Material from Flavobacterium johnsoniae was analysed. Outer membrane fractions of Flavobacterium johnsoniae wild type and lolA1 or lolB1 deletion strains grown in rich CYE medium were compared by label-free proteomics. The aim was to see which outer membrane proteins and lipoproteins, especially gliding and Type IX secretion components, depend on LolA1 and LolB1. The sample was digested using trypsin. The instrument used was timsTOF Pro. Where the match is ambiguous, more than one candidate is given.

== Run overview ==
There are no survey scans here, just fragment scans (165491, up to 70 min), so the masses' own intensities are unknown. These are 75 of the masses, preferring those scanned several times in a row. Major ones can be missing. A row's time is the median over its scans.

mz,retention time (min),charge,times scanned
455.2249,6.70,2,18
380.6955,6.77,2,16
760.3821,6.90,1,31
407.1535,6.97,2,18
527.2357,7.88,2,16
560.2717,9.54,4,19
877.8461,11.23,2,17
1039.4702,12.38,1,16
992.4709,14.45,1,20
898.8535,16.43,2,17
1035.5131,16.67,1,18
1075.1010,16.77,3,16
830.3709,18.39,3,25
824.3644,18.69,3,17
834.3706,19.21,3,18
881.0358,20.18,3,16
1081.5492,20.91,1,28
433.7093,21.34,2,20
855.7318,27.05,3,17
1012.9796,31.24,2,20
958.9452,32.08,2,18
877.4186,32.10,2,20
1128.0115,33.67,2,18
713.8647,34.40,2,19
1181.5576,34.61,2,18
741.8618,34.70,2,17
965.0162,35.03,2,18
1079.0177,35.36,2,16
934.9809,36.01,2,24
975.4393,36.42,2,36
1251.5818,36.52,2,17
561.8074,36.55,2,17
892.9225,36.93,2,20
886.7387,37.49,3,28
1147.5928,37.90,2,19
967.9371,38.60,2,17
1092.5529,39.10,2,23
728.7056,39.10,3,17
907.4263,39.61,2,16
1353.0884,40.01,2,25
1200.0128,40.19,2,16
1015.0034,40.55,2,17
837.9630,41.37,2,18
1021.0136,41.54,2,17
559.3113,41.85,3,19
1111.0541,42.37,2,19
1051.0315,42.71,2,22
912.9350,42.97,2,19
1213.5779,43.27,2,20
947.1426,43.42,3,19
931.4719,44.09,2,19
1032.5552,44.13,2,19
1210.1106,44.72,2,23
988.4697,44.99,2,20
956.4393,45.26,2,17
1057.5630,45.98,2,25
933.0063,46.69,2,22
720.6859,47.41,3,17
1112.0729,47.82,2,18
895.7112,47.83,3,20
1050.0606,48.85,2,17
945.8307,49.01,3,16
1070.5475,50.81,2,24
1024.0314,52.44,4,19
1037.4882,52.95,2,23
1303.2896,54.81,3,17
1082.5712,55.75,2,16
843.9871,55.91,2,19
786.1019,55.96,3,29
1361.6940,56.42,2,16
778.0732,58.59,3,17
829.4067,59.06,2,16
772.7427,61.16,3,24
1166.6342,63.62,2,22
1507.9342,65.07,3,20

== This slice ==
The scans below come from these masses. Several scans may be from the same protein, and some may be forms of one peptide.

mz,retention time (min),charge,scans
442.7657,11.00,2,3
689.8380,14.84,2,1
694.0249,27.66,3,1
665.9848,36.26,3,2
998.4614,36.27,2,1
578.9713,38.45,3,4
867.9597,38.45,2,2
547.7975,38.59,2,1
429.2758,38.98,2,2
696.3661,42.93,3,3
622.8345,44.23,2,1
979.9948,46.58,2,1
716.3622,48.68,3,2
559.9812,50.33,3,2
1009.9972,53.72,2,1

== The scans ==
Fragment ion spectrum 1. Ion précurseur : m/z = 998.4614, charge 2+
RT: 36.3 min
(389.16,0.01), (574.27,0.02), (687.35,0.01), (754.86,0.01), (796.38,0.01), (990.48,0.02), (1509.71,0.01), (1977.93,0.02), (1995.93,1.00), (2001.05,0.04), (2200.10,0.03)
Match: AWMVHDGEIYNYQELK (60%)
Interpreted peaks:
- b3, 389.16
- y12²⁺, 754.86
- parent, 1995.93

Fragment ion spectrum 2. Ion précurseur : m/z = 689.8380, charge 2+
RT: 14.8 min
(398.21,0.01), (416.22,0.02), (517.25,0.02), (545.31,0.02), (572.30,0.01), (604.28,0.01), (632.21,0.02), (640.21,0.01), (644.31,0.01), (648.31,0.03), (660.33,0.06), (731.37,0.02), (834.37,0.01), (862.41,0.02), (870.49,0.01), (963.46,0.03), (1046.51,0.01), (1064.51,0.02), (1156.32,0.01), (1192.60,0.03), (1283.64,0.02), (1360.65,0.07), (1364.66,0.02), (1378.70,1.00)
Match: ADKTTMAN(+0.98)GIEAR (99%)
Interpreted peaks:
- b4-H2O, 398.21
- b4, 416.22
- y5, 545.31
- b6, 648.31
- y6, 660.33
- y7, 731.37
- b8, 834.37
- y8, 862.41
- y9, 963.46
- y10-H2O, 1046.51
- y10, 1064.51
- y11, 1192.60

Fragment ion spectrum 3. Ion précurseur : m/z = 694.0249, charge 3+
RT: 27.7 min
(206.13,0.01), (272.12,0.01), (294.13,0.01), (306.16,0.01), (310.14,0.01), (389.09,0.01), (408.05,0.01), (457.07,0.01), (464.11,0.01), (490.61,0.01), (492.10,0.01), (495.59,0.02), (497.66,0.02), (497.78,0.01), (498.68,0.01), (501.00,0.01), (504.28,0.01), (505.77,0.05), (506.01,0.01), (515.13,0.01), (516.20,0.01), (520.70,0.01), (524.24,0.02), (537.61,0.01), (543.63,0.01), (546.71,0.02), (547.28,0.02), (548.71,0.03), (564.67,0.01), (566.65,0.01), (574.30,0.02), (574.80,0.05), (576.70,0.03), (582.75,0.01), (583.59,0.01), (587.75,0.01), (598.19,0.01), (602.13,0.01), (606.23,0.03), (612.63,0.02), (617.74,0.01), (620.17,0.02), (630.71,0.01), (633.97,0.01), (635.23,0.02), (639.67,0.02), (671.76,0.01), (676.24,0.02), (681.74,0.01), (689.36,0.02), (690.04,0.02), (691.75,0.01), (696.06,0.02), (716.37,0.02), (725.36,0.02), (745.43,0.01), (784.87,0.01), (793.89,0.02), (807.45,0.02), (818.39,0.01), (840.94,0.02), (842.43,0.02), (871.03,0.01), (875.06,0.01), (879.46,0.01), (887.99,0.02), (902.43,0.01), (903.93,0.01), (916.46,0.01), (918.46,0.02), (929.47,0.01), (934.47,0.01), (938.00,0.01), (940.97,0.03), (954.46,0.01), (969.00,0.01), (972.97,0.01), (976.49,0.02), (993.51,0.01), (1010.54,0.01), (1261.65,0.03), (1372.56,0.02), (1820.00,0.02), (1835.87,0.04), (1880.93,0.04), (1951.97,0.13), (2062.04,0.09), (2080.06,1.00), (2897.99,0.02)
Match: KAAEFLGTDHHEIHFTVK (90%)
Interpreted peaks:
- y8²⁺, 505.77
- y9²⁺, 574.30
- b13²⁺, 725.36
- b14²⁺, 793.89
- y14²⁺, 840.94
- y16²⁺, 940.97
- y17²⁺, 976.49
- y8-NH3, 993.51
- y8, 1010.54
- y16, 1880.93
- y17, 1951.97
- parent, 2080.06

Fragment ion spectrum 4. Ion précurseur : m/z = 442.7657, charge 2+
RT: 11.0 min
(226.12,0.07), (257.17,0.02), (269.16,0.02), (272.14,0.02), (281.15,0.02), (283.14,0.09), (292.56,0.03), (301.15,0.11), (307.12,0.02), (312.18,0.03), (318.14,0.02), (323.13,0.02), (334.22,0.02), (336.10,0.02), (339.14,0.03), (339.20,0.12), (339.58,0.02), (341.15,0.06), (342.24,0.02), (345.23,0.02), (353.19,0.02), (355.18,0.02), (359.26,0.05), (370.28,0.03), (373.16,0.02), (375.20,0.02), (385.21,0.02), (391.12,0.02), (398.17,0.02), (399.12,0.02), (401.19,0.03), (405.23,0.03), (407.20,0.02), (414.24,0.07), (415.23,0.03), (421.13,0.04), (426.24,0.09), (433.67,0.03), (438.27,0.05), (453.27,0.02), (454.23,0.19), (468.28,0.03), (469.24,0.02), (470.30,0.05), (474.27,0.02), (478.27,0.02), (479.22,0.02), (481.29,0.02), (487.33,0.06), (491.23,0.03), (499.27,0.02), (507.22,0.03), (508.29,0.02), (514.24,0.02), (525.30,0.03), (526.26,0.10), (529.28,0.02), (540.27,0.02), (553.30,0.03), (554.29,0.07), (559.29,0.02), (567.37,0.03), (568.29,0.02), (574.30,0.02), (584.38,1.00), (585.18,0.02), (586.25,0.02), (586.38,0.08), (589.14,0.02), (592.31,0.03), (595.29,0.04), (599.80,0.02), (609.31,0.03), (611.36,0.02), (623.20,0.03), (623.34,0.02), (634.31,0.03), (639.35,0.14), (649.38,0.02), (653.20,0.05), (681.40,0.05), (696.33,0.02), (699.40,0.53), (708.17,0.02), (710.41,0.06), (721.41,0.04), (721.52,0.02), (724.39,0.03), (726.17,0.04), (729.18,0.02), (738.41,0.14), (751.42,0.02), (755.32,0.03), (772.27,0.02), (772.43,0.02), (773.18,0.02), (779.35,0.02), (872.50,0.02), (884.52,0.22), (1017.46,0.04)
Match: GKDPQLVK (99%)
Interpreted peaks:
- PQ internal, 226.12
- b3-H2O, 283.14
- b3, 301.15
- PQL internal, 339.20
- y3-NH3, 342.24
- y3, 359.26
- DPQL internal, 454.23
- y4-NH3, 470.30
- y4, 487.33
- b5, 526.26
- y5, 584.38
- b6, 639.35
- y6-H2O, 681.40
- y6, 699.40
- b7, 738.41
- parent, 884.52

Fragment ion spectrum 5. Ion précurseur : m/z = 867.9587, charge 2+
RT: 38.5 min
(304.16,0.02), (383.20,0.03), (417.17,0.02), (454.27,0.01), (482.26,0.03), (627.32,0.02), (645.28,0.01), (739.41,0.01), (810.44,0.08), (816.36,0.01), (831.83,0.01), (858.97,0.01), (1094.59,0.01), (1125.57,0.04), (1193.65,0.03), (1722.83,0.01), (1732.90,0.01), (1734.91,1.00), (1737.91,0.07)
Match: DPIGVKPLYYGLDER (90%)
Interpreted peaks:
- y2, 304.16
- b4, 383.20
- a5, 454.27
- b5, 482.26
- y10²⁺, 627.32
- y14²⁺, 810.44
- parent-H2O²⁺, 858.97
- y9, 1125.57
- parent, 1734.91

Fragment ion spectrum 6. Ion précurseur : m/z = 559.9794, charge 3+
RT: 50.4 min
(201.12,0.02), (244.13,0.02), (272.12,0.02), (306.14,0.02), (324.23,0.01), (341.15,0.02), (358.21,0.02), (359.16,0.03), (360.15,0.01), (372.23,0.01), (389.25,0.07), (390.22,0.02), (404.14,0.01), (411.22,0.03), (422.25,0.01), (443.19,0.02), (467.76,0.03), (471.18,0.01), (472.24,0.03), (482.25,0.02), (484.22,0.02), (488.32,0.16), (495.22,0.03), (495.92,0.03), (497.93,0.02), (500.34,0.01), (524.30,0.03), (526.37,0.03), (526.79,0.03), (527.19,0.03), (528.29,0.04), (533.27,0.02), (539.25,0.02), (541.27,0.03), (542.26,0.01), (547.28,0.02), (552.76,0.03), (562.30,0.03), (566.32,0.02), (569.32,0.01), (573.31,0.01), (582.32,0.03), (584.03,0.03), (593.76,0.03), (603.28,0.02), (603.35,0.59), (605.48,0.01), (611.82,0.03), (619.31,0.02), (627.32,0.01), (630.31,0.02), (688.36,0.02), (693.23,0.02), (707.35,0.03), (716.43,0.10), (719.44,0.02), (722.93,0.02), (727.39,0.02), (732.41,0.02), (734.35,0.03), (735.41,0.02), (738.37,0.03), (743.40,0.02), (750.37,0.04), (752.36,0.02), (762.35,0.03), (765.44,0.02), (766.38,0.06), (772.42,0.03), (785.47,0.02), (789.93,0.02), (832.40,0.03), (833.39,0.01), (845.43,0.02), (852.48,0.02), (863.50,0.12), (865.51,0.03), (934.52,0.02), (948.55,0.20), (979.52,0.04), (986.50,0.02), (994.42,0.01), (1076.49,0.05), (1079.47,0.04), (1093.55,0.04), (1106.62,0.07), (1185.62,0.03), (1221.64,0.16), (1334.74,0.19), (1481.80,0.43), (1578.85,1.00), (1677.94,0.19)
Match: VPFLDKDFLDVTIR (99%)
Interpreted peaks:
- VT internal, 201.12
- DK internal, 244.13
- PFL internal, 358.21
- DKD internal, 359.16
- y3-NH3, 372.23
- y3, 389.25
- LDKD internal, 472.24
- y4, 488.32
- y5, 603.35
- y6, 716.43
- y12-H2O²⁺, 732.41
- b13-H2O²⁺, 743.40
- y13²⁺, 789.93
- y7, 863.50
- y9, 1106.62
- y10, 1221.64
- y11, 1334.74
- y12, 1481.80
- y13, 1578.85

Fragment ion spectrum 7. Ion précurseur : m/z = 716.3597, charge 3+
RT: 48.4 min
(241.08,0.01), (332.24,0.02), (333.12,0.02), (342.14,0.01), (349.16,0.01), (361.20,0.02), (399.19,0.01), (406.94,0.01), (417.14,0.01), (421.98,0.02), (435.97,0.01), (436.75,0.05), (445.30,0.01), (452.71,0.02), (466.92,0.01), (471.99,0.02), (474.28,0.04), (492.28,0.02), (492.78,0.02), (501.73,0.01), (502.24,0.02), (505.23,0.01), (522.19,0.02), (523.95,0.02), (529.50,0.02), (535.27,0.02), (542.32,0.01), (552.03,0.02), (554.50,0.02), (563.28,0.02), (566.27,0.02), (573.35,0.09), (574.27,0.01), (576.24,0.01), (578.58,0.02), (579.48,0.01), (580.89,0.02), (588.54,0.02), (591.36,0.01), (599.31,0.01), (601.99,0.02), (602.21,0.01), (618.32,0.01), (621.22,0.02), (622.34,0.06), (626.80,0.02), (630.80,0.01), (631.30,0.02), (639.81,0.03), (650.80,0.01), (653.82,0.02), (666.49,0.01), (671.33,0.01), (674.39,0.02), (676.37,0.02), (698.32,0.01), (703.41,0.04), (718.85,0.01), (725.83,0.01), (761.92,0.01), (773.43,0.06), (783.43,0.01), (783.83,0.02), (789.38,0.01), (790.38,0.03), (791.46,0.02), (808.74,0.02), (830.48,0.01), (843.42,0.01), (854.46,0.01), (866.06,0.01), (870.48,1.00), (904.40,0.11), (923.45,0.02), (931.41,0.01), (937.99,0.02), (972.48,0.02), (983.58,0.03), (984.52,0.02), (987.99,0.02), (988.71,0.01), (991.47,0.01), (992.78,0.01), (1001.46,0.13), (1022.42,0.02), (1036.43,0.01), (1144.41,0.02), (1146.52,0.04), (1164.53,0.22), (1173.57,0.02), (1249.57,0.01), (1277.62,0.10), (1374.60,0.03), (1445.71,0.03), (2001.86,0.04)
Match: KAFDTPEDPYLPAEVLWR (90%)
Interpreted peaks:
- y2, 361.20
- b8²⁺, 452.71
- y3, 474.28
- y8²⁺, 492.28
- b5, 563.28
- y4, 573.35
- y10²⁺, 622.34
- b11-NH3²⁺, 630.80
- y6, 773.43
- b7, 789.38
- y14²⁺, 843.42
- y7, 870.48
- b8, 904.40
- y8, 983.58
- b9, 1001.46
- b10-H2O, 1146.52
- b10, 1164.53
- b11, 1277.62
- b13, 1445.71

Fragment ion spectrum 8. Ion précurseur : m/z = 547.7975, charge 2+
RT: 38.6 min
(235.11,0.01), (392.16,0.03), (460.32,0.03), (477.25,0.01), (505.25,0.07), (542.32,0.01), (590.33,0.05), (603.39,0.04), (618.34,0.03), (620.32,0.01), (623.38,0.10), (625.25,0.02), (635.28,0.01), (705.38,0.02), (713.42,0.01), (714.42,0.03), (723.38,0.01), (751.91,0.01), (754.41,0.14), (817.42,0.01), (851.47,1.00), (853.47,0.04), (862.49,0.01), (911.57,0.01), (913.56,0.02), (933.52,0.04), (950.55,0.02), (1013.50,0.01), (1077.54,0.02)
Match: SGVPMYLLSK (99%)
Interpreted peaks:
- PMY internal, 392.16
- y4, 460.32
- PMYL internal, 505.25
- y5, 623.38
- b6, 635.28
- y6, 754.41
- y7, 851.47
- y8-NH3, 933.52
- y8, 950.55

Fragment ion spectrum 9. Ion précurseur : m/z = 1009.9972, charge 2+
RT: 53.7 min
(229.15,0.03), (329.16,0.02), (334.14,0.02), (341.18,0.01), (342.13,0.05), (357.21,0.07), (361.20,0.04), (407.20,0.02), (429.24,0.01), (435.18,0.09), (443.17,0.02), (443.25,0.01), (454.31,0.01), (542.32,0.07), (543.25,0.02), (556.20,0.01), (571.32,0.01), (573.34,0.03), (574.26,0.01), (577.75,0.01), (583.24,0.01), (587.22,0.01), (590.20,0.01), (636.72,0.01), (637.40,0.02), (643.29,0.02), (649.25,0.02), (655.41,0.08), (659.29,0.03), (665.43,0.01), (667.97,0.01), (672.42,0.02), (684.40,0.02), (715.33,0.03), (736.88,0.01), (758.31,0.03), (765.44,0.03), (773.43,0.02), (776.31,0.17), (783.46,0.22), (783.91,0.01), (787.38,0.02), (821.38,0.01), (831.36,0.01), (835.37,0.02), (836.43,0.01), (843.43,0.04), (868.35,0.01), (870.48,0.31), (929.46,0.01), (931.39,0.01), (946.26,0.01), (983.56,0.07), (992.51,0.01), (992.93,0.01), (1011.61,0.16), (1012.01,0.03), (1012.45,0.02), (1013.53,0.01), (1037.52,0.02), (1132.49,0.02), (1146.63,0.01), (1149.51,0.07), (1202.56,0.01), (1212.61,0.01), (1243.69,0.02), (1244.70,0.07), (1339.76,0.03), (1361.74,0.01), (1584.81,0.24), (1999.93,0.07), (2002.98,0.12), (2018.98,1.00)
Relative to scan 7, the neutral mass is about 128.08 Da lighter. Shared peaks include scan 7's y2, y6, y7, y8 and y14²⁺.
Match: AFDTPEDPYLPAEVLWR (99%)
Interpreted peaks:
- b3, 334.14
- PED internal, 342.13
- y2, 361.20
- b4, 435.18
- y6, 773.43
- b7, 776.31
- y13-H2O²⁺, 783.91
- y14²⁺, 843.43
- y7, 870.48
- y8, 983.56
- y9, 1146.63
- b10, 1149.51
- y10, 1243.69
- y13, 1584.81
- parent, 2018.98

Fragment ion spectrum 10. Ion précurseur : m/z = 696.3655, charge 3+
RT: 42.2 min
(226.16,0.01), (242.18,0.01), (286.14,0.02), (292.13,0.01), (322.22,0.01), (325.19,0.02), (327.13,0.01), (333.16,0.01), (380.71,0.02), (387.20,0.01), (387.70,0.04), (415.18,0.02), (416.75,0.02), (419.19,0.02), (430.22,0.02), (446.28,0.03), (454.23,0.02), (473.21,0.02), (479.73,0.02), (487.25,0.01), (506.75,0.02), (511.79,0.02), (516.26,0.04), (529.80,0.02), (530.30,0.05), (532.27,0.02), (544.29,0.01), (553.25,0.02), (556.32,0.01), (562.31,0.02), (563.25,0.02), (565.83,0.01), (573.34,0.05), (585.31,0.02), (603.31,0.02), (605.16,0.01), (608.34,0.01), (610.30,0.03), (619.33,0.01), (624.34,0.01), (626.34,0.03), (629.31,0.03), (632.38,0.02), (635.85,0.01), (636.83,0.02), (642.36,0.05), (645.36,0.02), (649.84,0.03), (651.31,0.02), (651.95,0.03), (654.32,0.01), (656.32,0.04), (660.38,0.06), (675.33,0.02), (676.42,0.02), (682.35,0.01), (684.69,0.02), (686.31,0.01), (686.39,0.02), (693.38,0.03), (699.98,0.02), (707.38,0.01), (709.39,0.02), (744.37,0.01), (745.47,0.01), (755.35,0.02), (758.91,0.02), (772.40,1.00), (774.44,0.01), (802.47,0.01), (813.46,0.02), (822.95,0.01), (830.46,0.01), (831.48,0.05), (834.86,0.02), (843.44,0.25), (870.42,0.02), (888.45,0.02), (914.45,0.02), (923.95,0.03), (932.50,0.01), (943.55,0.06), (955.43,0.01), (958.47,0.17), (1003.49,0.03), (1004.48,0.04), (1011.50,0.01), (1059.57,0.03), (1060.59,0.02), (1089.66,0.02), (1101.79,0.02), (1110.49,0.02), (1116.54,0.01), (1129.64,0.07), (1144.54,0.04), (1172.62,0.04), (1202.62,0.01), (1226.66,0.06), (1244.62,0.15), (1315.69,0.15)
Match: KLPSFSIGLDADAPDNISAR (99%)
Interpreted peaks:
- b2, 242.18
- b3-NH3, 322.22
- PDN internal, 327.13
- LDAD internal, 415.18
- y4, 446.28
- y9²⁺, 479.73
- y10-NH3²⁺, 506.75
- b10²⁺, 529.80
- b5-NH3, 556.32
- b5, 573.34
- y12²⁺, 629.31
- a6, 632.38
- b6-H2O, 642.36
- b13-NH3²⁺, 649.84
- b6, 660.38
- y6, 675.33
- y7-NH3, 755.35
- y7, 772.40
- b8-NH3, 813.46
- b8, 830.46
- y8, 843.44
- y18-H2O²⁺, 914.45
- b9, 943.55
- y9, 958.47
- y10-H2O, 1011.50
- b11, 1129.64
- y11, 1144.54
- b12-H2O, 1226.66
- b13, 1315.69

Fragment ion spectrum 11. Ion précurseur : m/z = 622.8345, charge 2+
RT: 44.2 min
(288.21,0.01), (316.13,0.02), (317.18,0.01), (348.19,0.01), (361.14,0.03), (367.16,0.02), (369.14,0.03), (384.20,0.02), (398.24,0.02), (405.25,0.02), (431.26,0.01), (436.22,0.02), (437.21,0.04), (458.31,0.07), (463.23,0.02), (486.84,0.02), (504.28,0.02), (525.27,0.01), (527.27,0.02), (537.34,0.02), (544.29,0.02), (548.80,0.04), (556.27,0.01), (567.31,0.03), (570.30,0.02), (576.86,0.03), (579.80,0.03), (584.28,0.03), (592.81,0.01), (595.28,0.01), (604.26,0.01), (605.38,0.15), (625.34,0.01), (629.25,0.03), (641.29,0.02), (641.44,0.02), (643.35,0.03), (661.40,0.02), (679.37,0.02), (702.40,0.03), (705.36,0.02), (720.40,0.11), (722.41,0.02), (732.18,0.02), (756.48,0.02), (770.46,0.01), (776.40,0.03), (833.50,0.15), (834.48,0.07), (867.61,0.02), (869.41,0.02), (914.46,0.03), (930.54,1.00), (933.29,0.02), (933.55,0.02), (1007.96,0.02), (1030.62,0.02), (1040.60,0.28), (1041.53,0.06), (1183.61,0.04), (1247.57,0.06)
Match: ADQPLDFGLIR (99%)
Interpreted peaks:
- y2, 288.21
- FGLI internal, 431.26
- y4, 458.31
- b5, 525.27
- y5, 605.38
- y6-H2O, 702.40
- y6, 720.40
- y7, 833.50
- y8, 930.54
- y9-H2O, 1040.60

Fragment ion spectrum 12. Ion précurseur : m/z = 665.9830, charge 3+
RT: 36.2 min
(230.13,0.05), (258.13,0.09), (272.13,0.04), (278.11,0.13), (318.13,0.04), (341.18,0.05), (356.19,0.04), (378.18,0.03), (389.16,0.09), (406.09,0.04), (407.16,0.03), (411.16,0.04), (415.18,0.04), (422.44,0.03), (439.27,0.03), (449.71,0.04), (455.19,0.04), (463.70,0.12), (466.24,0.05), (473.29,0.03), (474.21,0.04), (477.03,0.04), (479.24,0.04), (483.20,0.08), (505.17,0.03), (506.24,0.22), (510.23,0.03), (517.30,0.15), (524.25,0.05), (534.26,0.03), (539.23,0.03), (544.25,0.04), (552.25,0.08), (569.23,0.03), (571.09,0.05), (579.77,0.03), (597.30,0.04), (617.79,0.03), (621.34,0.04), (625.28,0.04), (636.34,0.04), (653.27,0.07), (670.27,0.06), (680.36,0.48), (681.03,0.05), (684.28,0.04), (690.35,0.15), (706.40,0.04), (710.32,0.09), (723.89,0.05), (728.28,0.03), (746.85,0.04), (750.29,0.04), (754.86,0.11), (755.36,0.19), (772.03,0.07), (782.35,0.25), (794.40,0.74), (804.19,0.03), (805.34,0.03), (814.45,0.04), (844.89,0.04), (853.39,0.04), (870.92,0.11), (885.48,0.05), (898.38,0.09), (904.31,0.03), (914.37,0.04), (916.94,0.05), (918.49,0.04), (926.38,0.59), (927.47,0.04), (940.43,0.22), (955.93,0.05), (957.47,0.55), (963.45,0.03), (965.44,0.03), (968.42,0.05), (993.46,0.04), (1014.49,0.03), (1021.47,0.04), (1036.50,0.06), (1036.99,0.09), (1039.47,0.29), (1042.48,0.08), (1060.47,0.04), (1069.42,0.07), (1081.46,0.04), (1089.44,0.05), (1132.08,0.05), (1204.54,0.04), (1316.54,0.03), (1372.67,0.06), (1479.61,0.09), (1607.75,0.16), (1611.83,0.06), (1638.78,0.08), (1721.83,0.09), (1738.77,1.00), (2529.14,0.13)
Match: AWMVHDGEIYNYQELK (99%)
Interpreted peaks:
- b2, 258.13
- b3, 389.16
- DGEI internal, 415.18
- b8²⁺, 463.70
- y7²⁺, 479.24
- MVHD internal, 483.20
- y4, 517.30
- YNYQ internal, 569.23
- a5, 597.30
- b5, 625.28
- y5, 680.36
- y12²⁺, 754.86
- y12²⁺ iso1, 755.36
- y6, 794.40
- b8, 926.38
- y7-NH3, 940.43
- y7, 957.47
- b9-H2O, 1021.47
- b9, 1039.47
- y13, 1607.75

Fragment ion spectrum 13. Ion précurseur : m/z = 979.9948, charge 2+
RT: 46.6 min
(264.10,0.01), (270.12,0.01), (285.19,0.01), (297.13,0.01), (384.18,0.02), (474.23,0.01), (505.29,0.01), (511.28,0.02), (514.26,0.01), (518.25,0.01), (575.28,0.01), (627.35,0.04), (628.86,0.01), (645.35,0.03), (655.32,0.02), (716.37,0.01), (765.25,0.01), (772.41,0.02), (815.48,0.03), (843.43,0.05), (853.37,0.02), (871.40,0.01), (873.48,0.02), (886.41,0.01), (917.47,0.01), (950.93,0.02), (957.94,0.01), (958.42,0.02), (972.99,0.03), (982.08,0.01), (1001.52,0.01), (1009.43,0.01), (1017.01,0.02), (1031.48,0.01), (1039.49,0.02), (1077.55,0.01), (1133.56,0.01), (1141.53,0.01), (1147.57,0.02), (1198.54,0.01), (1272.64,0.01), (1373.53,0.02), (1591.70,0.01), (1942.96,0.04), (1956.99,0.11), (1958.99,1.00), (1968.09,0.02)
Relative to scan 10, the neutral mass is about 128.10 Da lighter. Recurring here: scan 10's y7 and y8. Moved by the same mass: scan 10's b11 to 1001.52 (b10 here).
Match: LPSFSIGLDADAPDNISAR (90%)
Interpreted peaks:
- b5-H2O, 514.26
- b6-H2O, 627.35
- b6, 645.35
- y7, 772.41
- b8, 815.48
- y8, 843.43
- b10, 1001.52

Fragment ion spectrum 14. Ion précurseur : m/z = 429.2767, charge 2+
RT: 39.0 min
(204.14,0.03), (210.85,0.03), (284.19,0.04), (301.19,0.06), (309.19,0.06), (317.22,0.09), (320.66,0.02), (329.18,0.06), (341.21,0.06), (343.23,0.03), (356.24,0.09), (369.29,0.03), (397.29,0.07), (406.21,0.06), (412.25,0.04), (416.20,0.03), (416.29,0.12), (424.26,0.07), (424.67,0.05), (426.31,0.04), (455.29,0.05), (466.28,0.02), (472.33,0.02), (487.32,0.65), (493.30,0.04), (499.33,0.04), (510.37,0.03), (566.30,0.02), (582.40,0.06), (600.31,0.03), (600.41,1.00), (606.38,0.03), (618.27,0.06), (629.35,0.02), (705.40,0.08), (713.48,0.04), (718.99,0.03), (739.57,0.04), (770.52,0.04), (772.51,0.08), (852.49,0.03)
Match: SGLLAVIGK (99%)
Interpreted peaks:
- y2, 204.14
- y3, 317.22
- y4, 416.29
- b5-H2O, 424.26
- y5, 487.32
- y6, 600.41
- y7, 713.48
- y8, 770.52

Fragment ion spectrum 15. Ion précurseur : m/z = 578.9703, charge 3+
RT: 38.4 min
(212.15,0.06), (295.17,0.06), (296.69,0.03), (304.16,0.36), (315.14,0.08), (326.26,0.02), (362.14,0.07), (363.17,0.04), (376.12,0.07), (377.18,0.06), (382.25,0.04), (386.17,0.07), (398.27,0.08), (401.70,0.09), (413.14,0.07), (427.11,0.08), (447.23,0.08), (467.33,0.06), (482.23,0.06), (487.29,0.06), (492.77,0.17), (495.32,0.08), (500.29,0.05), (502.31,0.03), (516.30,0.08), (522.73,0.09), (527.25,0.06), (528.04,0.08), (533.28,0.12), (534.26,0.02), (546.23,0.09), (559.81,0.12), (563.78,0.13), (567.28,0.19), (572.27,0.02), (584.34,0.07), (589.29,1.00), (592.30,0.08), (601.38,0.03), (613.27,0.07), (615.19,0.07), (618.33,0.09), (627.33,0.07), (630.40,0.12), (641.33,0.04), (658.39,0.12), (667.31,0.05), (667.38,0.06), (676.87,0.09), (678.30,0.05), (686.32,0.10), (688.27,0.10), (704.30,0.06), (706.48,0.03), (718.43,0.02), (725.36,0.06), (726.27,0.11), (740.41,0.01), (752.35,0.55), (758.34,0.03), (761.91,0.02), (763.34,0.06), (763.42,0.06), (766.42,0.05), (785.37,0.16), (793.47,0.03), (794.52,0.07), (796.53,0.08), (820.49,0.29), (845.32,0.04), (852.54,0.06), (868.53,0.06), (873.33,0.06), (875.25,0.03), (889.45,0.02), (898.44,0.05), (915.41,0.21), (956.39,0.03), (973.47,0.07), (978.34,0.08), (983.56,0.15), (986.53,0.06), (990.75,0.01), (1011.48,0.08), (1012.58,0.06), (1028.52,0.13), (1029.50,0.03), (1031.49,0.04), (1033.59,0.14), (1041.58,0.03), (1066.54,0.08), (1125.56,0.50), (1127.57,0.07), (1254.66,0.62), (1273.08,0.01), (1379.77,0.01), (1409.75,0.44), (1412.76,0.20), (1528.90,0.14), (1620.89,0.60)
The same neutral mass as scan 5, at another charge and at about the same time. The peaks in common include scan 5's y2, y9 and y10²⁺.
Match: DPIGVKPLYYGLDER (99%)
Interpreted peaks:
- y2, 304.16
- IGVK internal, 398.27
- PIGVK internal, 495.32
- y5-NH3, 572.27
- y5, 589.29
- y10-H2O²⁺, 618.33
- y10²⁺, 627.33
- y11²⁺, 676.87
- y6, 752.35
- y13²⁺, 761.91
- b8, 820.49
- y7, 915.41
- b9, 983.56
- y8-NH3, 1011.48
- y8, 1028.52
- y9, 1125.56
- y12, 1409.75

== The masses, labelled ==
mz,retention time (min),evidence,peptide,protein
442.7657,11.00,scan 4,GKDPQLVK,asparagine synthase (glutamine-hydrolyzing) (A0A1M5PR54)
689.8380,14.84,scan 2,ADKTTMAN(+0.98)GIEAR,asparagine synthase (glutamine-hydrolyzing) (A0A1M5PR54)
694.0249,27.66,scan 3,KAAEFLGTDHHEIHFTVK,asparagine synthase (glutamine-hydrolyzing) (A0A1M5PR54)
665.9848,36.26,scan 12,AWMVHDGEIYNYQELK,asparagine synthase (glutamine-hydrolyzing) (A0A1M5PR54)
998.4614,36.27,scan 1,AWMVHDGEIYNYQELK (uncertain),"asparagine synthase (glutamine-hydrolyzing) (A0A1M5PR54), if the peptide is right"
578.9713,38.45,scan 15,DPIGVKPLYYGLDER,asparagine synthase (glutamine-hydrolyzing) (A0A1M5PR54)
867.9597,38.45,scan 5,DPIGVKPLYYGLDER,asparagine synthase (glutamine-hydrolyzing) (A0A1M5PR54)
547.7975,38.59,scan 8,SGVPMYLLSK,asparagine synthase (glutamine-hydrolyzing) (A0A1M5PR54)
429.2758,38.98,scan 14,SGLLAVIGK,asparagine synthase (glutamine-hydrolyzing) (A0A1M5PR54)
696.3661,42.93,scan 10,KLPSFSIGLDADAPDNISAR,asparagine synthase (glutamine-hydrolyzing) (A0A1M5PR54)
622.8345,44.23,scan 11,ADQPLDFGLIR,asparagine synthase (glutamine-hydrolyzing) (A0A1M5PR54)
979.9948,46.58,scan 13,LPSFSIGLDADAPDNISAR,asparagine synthase (glutamine-hydrolyzing) (A0A1M5PR54)
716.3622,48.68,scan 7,KAFDTPEDPYLPAEVLWR,asparagine synthase (glutamine-hydrolyzing) (A0A1M5PR54)
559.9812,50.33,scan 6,VPFLDKDFLDVTIR,asparagine synthase (glutamine-hydrolyzing) (A0A1M5PR54)
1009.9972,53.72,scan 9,AFDTPEDPYLPAEVLWR,asparagine synthase (glutamine-hydrolyzing) (A0A1M5PR54)

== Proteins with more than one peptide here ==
- Scans 2, 3, 4, 5, 6, 7, 8, 9, 10, 11, 12, 13, 14 and 15: 13 peptides of asparagine synthase (glutamine-hydrolyzing) (SAMN05444388_1069, A0A1M5PR54). These scans cover residues 2-18, 66-81, 133-147, 195-205, 249-286, 309-318, 372-398 and 419-436 of its 537 residues. Scan 1 may belong here too.